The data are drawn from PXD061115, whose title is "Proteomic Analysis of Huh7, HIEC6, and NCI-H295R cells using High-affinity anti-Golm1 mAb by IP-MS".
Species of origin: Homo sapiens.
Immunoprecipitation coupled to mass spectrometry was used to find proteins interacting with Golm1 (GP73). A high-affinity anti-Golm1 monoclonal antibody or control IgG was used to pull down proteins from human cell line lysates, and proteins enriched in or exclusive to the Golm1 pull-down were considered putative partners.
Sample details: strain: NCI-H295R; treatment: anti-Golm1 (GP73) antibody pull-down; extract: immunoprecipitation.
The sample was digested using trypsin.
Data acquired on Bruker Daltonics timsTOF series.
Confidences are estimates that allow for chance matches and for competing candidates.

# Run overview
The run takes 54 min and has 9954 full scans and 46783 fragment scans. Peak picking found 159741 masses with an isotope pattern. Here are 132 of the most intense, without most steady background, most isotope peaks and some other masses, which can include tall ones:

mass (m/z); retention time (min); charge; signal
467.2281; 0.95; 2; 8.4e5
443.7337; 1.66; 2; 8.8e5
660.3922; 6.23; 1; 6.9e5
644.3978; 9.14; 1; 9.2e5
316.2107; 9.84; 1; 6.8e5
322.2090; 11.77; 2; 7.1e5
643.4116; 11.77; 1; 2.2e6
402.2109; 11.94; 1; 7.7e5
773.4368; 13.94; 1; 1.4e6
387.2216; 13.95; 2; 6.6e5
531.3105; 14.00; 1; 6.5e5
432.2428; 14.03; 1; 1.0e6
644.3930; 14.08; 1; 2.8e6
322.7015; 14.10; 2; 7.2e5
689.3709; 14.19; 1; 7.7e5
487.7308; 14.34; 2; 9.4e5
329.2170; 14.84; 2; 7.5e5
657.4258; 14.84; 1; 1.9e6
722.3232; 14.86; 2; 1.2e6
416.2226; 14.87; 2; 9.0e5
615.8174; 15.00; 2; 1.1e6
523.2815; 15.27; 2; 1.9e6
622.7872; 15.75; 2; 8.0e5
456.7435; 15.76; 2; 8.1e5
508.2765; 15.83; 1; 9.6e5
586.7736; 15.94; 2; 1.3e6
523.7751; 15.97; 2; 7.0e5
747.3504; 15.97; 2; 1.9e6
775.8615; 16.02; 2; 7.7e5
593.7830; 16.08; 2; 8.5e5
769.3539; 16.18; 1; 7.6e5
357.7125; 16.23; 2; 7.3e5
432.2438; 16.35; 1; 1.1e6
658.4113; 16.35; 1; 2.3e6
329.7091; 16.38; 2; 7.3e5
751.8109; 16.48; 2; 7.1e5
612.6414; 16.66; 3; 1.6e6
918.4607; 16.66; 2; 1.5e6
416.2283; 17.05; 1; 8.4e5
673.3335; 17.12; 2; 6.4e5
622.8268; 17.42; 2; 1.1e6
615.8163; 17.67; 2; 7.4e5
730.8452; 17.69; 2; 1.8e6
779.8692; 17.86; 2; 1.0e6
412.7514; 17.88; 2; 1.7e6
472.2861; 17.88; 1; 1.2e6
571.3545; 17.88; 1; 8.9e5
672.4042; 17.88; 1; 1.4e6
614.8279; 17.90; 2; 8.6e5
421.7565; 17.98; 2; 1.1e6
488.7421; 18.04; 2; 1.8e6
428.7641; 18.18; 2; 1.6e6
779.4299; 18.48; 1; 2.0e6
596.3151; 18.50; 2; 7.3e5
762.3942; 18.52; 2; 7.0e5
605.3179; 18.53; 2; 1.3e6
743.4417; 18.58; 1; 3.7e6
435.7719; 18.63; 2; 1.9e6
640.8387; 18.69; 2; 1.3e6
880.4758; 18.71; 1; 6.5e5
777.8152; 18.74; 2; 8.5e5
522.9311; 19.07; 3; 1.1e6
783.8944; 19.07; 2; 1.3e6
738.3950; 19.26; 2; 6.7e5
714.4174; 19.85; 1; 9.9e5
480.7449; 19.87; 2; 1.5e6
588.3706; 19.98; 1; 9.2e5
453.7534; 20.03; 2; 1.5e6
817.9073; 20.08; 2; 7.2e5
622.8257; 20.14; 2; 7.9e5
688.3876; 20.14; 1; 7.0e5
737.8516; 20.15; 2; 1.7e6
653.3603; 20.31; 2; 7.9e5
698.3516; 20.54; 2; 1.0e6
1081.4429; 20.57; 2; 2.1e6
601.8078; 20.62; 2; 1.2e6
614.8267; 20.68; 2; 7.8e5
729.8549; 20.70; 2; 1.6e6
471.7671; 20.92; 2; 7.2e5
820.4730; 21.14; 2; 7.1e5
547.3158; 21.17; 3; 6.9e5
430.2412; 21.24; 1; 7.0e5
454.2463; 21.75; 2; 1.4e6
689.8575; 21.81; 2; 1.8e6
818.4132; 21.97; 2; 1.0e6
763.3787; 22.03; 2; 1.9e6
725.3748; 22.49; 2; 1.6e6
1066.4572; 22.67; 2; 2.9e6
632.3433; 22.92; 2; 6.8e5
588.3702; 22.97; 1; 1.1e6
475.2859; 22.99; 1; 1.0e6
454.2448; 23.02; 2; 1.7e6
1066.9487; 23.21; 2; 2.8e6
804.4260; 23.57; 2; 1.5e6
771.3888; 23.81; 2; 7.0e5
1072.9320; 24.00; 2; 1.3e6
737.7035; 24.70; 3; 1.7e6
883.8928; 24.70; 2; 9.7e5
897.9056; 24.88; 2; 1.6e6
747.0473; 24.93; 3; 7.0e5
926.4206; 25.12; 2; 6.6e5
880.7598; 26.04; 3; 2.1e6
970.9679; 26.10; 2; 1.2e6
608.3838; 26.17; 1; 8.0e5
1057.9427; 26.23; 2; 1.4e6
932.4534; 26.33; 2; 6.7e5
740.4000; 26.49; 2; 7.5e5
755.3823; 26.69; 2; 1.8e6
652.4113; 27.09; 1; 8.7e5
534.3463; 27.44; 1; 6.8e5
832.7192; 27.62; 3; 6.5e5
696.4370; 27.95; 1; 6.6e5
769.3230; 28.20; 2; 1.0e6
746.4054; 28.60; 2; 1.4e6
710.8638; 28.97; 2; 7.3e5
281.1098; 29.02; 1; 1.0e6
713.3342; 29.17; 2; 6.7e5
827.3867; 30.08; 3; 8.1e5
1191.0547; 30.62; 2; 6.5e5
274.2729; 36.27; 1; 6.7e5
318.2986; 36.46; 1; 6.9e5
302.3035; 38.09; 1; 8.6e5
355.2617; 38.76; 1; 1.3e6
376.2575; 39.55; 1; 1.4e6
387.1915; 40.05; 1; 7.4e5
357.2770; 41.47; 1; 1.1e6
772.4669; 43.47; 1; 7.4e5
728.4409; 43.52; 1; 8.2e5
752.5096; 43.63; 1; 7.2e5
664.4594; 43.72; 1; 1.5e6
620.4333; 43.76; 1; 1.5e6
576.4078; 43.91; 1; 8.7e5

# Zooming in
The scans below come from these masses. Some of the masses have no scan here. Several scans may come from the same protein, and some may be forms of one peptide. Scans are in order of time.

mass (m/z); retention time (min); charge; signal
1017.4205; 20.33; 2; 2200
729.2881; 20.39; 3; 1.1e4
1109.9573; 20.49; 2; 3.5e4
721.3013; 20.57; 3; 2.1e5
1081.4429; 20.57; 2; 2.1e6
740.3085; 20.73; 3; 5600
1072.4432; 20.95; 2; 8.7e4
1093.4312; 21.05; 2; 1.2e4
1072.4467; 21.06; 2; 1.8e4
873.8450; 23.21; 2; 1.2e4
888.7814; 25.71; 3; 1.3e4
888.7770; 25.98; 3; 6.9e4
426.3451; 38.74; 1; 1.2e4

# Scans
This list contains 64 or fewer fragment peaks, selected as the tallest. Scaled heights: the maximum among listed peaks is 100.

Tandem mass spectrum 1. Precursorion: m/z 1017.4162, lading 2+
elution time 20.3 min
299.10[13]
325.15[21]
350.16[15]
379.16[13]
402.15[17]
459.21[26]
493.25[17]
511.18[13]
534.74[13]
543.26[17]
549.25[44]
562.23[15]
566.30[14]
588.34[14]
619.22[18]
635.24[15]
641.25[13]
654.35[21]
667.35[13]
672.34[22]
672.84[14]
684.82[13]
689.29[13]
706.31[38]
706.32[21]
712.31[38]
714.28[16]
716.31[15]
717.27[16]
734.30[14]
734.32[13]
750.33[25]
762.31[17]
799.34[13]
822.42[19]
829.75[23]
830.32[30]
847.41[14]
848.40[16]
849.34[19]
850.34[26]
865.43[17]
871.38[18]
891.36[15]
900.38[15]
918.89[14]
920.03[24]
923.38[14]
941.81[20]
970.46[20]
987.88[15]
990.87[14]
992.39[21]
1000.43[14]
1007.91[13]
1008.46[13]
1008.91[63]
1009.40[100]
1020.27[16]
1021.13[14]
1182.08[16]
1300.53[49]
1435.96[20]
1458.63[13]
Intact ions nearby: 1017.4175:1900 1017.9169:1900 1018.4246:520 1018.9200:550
Proposed peptides:
- YANDNGVDGEWTYDDATK: 85%
Protein: Immunoglobulin G-binding protein G (spg, P06654, Streptococcus sp.), a common contaminant
Marked peaks:
y5	549.25
b6	635.24
a7	706.32
y6	712.31
b7-H2O	716.31
b7	734.30
b8	849.34
y16-H2O 2+	891.36
precursor-NH3 2+	1008.91
y11	1300.53

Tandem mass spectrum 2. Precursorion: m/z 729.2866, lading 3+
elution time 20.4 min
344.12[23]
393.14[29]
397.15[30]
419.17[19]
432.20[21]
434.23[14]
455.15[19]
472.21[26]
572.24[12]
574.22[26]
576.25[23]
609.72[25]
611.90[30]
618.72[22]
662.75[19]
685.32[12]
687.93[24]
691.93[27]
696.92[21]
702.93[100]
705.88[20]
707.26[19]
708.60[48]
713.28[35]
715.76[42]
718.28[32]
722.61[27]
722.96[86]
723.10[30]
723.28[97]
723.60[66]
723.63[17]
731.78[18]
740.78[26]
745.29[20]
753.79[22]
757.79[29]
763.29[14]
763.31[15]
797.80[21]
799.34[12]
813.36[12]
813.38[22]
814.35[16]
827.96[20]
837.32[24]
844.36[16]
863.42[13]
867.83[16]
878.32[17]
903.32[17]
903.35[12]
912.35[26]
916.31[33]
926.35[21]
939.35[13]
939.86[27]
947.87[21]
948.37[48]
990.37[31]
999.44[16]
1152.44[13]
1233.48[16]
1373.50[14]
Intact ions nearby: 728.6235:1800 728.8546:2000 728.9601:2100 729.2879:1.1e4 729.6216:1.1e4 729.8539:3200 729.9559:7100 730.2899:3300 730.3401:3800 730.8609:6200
Proposed peptides:
- QYANDNGVDGEWTYDDATK, carrying an aluminium ion in place of three protons (+23.958 Da) at an undetermined site: 90%
Protein: Immunoglobulin G-binding protein G (spg, P06654, Streptococcus sp.), a common contaminant
Marked peaks:
int. NDN	344.12
y4	434.23
b5-H2O	574.22
y11 2+	662.75
precursor-H2O 3+	723.28
precursor-NH3 3+	723.60
y13-H2O 2+	731.78
b7-H2O	745.29
b7	763.31
y14 2+	797.80
y7	813.36
b8-H2O	844.36
y16-H2O 2+	903.35
y16 2+	912.35
y17-NH3 2+	939.35
y17-NH3 2+ isotope	939.86
y17 2+	947.87
y8	999.44
y9	1152.44
b12	1373.50

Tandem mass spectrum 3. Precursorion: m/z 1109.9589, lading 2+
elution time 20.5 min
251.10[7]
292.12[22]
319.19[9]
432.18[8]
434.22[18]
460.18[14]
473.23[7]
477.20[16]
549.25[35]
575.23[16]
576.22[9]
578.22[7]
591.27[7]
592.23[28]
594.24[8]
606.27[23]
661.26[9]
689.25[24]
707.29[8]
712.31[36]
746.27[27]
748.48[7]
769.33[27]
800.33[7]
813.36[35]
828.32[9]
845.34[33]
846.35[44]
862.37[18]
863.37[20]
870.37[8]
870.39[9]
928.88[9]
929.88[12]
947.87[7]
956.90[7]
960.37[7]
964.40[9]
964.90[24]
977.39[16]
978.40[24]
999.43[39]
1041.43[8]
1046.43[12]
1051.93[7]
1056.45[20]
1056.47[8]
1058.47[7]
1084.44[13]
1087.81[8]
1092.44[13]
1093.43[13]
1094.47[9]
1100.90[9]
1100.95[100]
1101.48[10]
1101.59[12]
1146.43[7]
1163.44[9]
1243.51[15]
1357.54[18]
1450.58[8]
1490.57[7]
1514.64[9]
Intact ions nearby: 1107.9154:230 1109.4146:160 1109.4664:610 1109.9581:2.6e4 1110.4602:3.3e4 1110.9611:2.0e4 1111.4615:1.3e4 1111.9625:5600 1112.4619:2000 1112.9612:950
Proposed peptides:
- QYANDNGVDGE[+57.0215]WTYDDATK: 35%
- QYANDNGVDGEWTYD[+57.0215]DATK: 30%
These differ only in where the modification sits.
Protein: Immunoglobulin G-binding protein G (spg, P06654, Streptococcus sp.), a common contaminant, if the peptide is right
Marked peaks (first sequence):
b2	292.12
y3	319.19
y4	434.22
b4-NH3	460.18
b4	477.20
y5	549.25
b5	592.23
b6-NH3	689.25
y6	712.31
b7-NH3	746.27
y7	813.36
b8-NH3	845.34
b8	862.37
y16 2+	928.88
b9-NH3	960.37
y17 2+	964.40
b9	977.39
y8	999.43
precursor-H2O 2+	1100.95
y11	1357.54
b13-NH3	1490.57

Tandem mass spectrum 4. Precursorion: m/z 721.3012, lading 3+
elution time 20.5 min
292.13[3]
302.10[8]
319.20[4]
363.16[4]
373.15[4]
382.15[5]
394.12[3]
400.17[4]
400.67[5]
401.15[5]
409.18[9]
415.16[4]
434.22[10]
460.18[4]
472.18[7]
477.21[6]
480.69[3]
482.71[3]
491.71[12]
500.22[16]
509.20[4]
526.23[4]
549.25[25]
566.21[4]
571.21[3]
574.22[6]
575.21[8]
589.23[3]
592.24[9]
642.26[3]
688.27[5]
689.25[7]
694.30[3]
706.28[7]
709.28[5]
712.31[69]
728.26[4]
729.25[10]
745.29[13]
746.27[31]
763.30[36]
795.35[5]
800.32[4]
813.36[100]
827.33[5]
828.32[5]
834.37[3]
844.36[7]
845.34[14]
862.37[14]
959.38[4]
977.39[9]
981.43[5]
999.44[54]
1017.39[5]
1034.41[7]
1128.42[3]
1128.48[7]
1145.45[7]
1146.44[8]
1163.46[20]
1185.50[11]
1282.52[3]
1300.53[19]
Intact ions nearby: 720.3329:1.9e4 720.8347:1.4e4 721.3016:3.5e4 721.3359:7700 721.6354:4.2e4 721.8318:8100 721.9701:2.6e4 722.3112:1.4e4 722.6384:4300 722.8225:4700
Against scan 2, this peptide measures about 23.96 Da lighter. Shared peaks include scan 2's b7, y4, y7 and y8. Moved by the same mass: that scan's y9 to 1128.48.
Proposed peptides:
- QYANDNGVDGEWTYDDATK: 99%
Protein: Immunoglobulin G-binding protein G (spg, P06654, Streptococcus sp.), a common contaminant
Marked peaks:
b2	292.13
int. DGE	302.10
y3	319.20
b3	363.16
int. GEW	373.15
int. YDD	394.12
y4	434.22
b4-NH3	460.18
b4	477.21
y8-NH3 2+	491.71
y8 2+	500.22
y5	549.25
b5-H2O	574.22
b5-NH3	575.21
b5	592.24
b6-H2O	688.27
b6-NH3	689.25
y6-H2O	694.30
b6	706.28
y6	712.31
b7-H2O	745.29
b7-NH3	746.27
b7	763.30
y7-H2O	795.35
y7	813.36
a8	834.37
b8-H2O	844.36
b8-NH3	845.34
b8	862.37
b9-H2O	959.38
b9	977.39
y8-H2O	981.43
y8	999.44
b10-NH3	1017.39
b10	1034.41
y9	1128.48
b11-H2O	1145.45
b11-NH3	1146.44
b11	1163.46
y10	1185.50
y11-H2O	1282.52
y11	1300.53

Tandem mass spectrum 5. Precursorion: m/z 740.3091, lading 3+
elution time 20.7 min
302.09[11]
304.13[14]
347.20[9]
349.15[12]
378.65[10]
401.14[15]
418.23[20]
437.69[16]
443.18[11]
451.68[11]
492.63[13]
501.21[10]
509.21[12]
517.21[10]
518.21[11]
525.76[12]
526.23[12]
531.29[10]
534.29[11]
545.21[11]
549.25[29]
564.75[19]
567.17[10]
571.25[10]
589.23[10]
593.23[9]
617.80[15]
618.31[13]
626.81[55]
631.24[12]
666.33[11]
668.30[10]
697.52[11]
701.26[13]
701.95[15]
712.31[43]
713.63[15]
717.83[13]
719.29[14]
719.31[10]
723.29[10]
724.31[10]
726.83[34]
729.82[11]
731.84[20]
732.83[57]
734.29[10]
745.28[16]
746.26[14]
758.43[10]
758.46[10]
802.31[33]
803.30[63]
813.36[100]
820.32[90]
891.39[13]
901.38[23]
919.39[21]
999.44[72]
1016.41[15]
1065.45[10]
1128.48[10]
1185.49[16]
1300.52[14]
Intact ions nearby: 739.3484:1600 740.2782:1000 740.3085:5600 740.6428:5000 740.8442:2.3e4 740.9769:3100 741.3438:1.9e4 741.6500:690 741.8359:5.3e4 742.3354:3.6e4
Compared with scan 4, the neutral mass is about 57.02 Da heavier. The peaks in common include that scan's y5, y6, y7, y8, y9, y10 and y11. Shifted by that mass: scan 4's b2 to 349.15, b7 to 820.32, b8 to 919.39.
Proposed peptides:
- [+57.0215]-QYANDNGVDGEWTYDDATK: 60%
Protein: Immunoglobulin G-binding protein G (spg, P06654, Streptococcus sp.), a common contaminant, if the peptide is right
Marked peaks:
b2	349.15
b4-NH3	517.21
y5	549.25
y9 2+	564.75
b5-H2O	631.24
y6	712.31
precursor-H2O 3+	734.29
b6-H2O	745.28
b6-NH3	746.26
b7-H2O	802.31
b7-NH3	803.30
y7	813.36
b7	820.32
a8	891.39
b8-H2O	901.38
b8	919.39
y8	999.44
b9-H2O	1016.41
y9	1128.48
y10	1185.49
y11	1300.52

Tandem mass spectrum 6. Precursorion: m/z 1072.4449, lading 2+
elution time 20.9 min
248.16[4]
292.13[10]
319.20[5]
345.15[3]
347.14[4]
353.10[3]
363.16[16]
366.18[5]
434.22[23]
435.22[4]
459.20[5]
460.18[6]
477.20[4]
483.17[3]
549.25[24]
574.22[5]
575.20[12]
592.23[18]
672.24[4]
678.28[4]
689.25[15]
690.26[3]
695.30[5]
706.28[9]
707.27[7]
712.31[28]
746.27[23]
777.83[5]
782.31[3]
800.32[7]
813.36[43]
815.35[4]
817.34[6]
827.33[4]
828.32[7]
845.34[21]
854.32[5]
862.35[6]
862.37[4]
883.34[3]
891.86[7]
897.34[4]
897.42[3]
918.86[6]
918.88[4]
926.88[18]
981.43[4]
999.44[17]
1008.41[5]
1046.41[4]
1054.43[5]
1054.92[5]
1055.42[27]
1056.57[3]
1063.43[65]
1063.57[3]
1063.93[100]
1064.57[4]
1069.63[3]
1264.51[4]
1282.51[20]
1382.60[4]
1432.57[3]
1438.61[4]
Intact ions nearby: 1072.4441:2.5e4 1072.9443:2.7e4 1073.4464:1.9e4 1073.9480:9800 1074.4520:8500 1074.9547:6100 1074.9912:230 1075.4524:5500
Relative to scan 4, this peptide measures about 18.01 Da lighter. The peaks in common include scan 4's b6, b8, y3, y4, y5, y6, y7 and y8. Moved by the same mass: scan 4's y11 to 1282.51.
Proposed peptides:
- QYANDNGVD[-18.0106]GEWTYDDATK: 60%
- QYANDNGVDGE[-18.0106]WTYDDATK: 30%
These differ only in where the modification sits.
Protein: Immunoglobulin G-binding protein G (spg, P06654, Streptococcus sp.), a common contaminant
Marked peaks (first sequence):
b2	292.13
y3	319.20
b3-H2O	345.15
b3	363.16
y4	434.22
b4-H2O	459.20
b4-NH3	460.18
b4	477.20
y5	549.25
b5-H2O	574.22
b5-NH3	575.20
b5	592.23
a6	678.28
b6-NH3	689.25
b6	706.28
y6	712.31
b7-NH3	746.27
y7	813.36
b8-NH3	845.34
b8	862.37
y17 2+	926.88
y8-H2O	981.43
y8	999.44
y18 2+	1008.41
precursor-H2O 2+	1063.43
precursor-NH3 2+	1063.93
y11-H2O	1264.51
y11	1282.51
b13	1432.57
y13	1438.61

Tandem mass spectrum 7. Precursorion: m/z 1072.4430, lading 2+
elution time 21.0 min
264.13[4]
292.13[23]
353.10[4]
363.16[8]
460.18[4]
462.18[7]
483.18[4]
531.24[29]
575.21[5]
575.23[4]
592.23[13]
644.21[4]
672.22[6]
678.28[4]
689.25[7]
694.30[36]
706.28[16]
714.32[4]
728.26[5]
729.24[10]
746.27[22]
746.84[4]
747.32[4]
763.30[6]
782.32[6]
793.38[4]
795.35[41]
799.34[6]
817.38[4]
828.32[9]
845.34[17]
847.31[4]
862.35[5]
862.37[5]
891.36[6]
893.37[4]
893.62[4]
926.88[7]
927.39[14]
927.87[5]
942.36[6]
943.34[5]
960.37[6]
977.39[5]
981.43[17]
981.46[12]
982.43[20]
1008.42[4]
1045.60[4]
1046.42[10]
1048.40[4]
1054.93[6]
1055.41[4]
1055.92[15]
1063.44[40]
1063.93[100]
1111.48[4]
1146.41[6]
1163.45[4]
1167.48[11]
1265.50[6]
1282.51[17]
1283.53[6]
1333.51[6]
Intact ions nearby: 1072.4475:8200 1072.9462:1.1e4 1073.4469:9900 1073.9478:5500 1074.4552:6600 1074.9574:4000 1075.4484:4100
Proposed peptides:
- QYANDNGVDGEWTYD[-18.0106]DATK: 30%
- QYANDNGVDGEWTYDD[-18.0106]ATK: 30%
- QYANDNGVDGEWTYDDAT[-18.0106]K: 25%
These differ only in where the modification sits.
Protein: Immunoglobulin G-binding protein G (spg, P06654, Streptococcus sp.), a common contaminant
Marked peaks (first sequence):
a2	264.13
b2	292.13
b3	363.16
b4-NH3	460.18
y5	531.24
b5-NH3	575.21
b5	592.23
a6	678.28
b6-NH3	689.25
y6	694.30
b6	706.28
b7-NH3	746.27
b7	763.30
y7	795.35
b8-NH3	845.34
b8	862.37
y16 2+	891.36
y17 2+	926.88
y17 2+ isotope	927.39
b9-NH3	960.37
b9	977.39
y8	981.43
y8 isotope	982.43
y18 2+	1008.42
precursor-H2O 2+	1063.44
precursor-NH3 2+	1063.93
b11-NH3	1146.41
b11	1163.45
y10	1167.48
y11-NH3	1265.50
y11	1282.51

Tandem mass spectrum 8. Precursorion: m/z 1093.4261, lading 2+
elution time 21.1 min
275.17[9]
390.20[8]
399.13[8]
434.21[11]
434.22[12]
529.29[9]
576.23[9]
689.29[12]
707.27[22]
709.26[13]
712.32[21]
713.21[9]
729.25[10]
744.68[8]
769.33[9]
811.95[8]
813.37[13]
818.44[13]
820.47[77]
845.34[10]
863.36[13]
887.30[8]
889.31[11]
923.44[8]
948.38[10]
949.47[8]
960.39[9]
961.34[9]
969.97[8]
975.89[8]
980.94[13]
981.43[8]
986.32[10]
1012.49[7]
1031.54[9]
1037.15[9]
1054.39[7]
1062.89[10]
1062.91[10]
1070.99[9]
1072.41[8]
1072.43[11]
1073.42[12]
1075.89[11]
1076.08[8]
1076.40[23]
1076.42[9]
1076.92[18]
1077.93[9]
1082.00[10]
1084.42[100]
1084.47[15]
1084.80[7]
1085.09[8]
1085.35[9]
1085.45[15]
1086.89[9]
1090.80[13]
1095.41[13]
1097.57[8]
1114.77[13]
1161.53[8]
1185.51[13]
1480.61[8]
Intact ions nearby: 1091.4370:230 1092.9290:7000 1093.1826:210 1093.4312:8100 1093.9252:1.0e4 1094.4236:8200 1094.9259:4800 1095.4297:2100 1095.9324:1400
Proposed peptides:
- QYANDNGVDGEWTYDDATK plus an aluminium ion in place of three protons (+23.958 Da), site not determined: 40%
Protein: Immunoglobulin G-binding protein G (spg, P06654, Streptococcus sp.), a common contaminant, if the peptide is right
Marked peaks:
y4	434.22
y6	712.32
y7	813.37
b8-NH3	845.34
y8-H2O	981.43
precursor-H2O 2+	1084.42
y10	1185.51
y13	1480.61

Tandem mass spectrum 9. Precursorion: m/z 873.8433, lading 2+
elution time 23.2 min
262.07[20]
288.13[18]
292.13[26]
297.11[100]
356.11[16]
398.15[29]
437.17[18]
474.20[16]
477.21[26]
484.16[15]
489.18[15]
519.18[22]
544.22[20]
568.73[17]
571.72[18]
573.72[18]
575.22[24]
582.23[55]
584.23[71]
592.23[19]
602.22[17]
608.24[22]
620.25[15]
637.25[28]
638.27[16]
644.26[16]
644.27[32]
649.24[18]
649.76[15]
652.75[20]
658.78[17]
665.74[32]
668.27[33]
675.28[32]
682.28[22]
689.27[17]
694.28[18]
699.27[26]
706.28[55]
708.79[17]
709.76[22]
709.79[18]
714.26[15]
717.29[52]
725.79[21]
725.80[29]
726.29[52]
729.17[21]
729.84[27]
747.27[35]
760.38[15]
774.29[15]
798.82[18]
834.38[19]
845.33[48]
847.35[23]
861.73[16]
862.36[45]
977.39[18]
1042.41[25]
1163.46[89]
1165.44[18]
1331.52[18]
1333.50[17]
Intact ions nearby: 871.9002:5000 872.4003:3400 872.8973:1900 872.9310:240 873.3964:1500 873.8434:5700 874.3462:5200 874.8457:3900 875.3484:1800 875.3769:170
Against scan 4, this peptide measures about 415.21 Da lighter. Shared peaks include that scan's b2, b4, b5, b6, b8, b9 and b11. Moved by the same mass: that scan's y6 to 297.11 (y2 here), y7 to 398.15 (y3 here), y8 to 584.23 (y4 here).
Proposed peptides:
- QYANDNGVDGEWTYD: 99%
Protein: Immunoglobulin G-binding protein G (spg, P06654, Streptococcus sp.), a common contaminant
Marked peaks:
b2	292.13
y2	297.11
y3	398.15
int. GEWT	474.20
b4	477.21
y4	584.23
b5	592.23
b6	706.28
b8-NH3	845.33
b8	862.36
b9	977.39
b11	1163.46
b12-H2O	1331.52

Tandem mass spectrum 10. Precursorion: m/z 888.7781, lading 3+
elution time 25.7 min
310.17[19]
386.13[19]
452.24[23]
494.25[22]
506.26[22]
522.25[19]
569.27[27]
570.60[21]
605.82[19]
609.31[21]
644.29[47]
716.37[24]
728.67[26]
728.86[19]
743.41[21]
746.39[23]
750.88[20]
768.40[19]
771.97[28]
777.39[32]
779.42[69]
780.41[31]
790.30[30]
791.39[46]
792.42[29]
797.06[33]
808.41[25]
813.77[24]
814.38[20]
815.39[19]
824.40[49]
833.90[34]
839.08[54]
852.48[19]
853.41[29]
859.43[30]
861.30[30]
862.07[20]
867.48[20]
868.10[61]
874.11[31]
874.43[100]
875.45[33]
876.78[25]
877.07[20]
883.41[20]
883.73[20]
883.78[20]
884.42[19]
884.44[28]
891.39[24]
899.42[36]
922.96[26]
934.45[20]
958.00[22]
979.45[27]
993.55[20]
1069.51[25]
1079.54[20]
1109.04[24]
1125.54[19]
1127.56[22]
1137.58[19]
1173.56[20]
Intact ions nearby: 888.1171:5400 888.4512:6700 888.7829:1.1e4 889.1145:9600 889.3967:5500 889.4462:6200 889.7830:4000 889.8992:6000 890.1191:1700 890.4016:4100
Proposed peptides:
- TFTVTEKPEVIDASELTPAVTTYK, carrying an aluminium ion in place of three protons (+23.958 Da) at an undetermined site: 30%
Protein: Immunoglobulin G-binding protein G (spg, P06654, Streptococcus sp.), a common contaminant, if the peptide is right
Marked peaks:
y4-H2O	494.25
y14-NH3 2+	746.39
y7	779.42
b16-NH3 2+	884.42
b17-H2O 2+	934.45
y9	993.55
b21 2+	1127.56

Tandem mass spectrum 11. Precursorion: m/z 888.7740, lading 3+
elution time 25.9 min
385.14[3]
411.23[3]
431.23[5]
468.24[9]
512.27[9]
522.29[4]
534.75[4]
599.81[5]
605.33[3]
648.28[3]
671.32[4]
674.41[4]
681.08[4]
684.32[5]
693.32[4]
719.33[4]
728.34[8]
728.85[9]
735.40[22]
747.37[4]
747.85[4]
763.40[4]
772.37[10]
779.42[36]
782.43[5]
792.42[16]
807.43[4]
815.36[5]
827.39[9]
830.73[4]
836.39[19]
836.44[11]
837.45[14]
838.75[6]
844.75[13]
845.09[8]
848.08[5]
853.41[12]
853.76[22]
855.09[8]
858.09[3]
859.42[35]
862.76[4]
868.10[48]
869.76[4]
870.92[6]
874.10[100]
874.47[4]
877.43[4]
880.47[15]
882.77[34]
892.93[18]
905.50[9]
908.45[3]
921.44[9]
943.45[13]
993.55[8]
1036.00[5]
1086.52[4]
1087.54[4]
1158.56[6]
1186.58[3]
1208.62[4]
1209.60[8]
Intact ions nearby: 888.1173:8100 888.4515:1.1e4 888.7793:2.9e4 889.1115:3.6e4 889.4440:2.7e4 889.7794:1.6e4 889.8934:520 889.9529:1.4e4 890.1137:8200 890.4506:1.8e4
Proposed peptides:
- TFTVTEKPEVIDASELTPAVTTYK plus an aluminium ion in place of three protons (+23.958 Da), site not determined: 40%
Protein: Immunoglobulin G-binding protein G (spg, P06654, Streptococcus sp.), a common contaminant, if the peptide is right
Marked peaks:
y3	411.23
b4-H2O	431.23
y4	512.27
y11 2+	605.33
b12-NH3 2+	684.32
b13-H2O 2+	719.33
b13 2+	728.34
b13 2+ isotope	728.85
y7	779.42
b15-H2O 2+	827.39
b15 2+	836.39
y23 3+	855.09
y8	880.47
precursor-H2O 3+	882.77
b16 2+	892.93
b17 2+	943.45
y9	993.55
y22 2+	1208.62

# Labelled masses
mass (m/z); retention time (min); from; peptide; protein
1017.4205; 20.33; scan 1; YANDNGVDGEWTYDDATK; spg of Streptococcus sp., a contaminant
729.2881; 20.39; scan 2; QYANDNGVDGEWTYDDATK with an aluminium ion in place of three protons (+23.958 Da) (unlocalised); spg of Streptococcus sp., a contaminant
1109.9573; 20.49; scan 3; QYANDNGVDGE[+57.0215]WTYDDATK (only a guess); spg of Streptococcus sp., a contaminant, if the peptide is right
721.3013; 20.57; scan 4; QYANDNGVDGEWTYDDATK; spg of Streptococcus sp., a contaminant
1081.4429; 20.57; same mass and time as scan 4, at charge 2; QYANDNGVDGEWTYDDATK; spg of Streptococcus sp., a contaminant
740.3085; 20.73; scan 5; [+57.0215]-QYANDNGVDGEWTYDDATK (uncertain); spg of Streptococcus sp., a contaminant, if the peptide is right
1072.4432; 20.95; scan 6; QYANDNGVD[-18.0106]GEWTYDDATK (site uncertain); spg of Streptococcus sp., a contaminant
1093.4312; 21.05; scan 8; QYANDNGVDGEWTYDDATK with an aluminium ion in place of three protons (+23.958 Da) (unlocalised) (only a guess); spg of Streptococcus sp., a contaminant, if the peptide is right
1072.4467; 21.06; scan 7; QYANDNGVDGEWTYD[-18.0106]DATK (site uncertain); spg of Streptococcus sp., a contaminant
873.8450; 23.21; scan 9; QYANDNGVDGEWTYD; spg of Streptococcus sp., a contaminant
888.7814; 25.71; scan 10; TFTVTEKPEVIDASELTPAVTTYK, carrying an aluminium ion in place of three protons (+23.958 Da) at an undetermined site (only a guess); spg of Streptococcus sp., a contaminant, if the peptide is right
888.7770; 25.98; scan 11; TFTVTEKPEVIDASELTPAVTTYK plus an aluminium ion in place of three protons (+23.958 Da), site not determined (only a guess); spg of Streptococcus sp., a contaminant, if the peptide is right
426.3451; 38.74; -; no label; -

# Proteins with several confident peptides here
- Scans 1, 2, 4, 6, 7 and 9: 3 peptides of Immunoglobulin G-binding protein G (spg, P06654, Streptococcus sp.), a common contaminant. These scans cover residues 258-276 of its 448 residues. Scans 3, 5, 8, 10 and 11 may belong here too.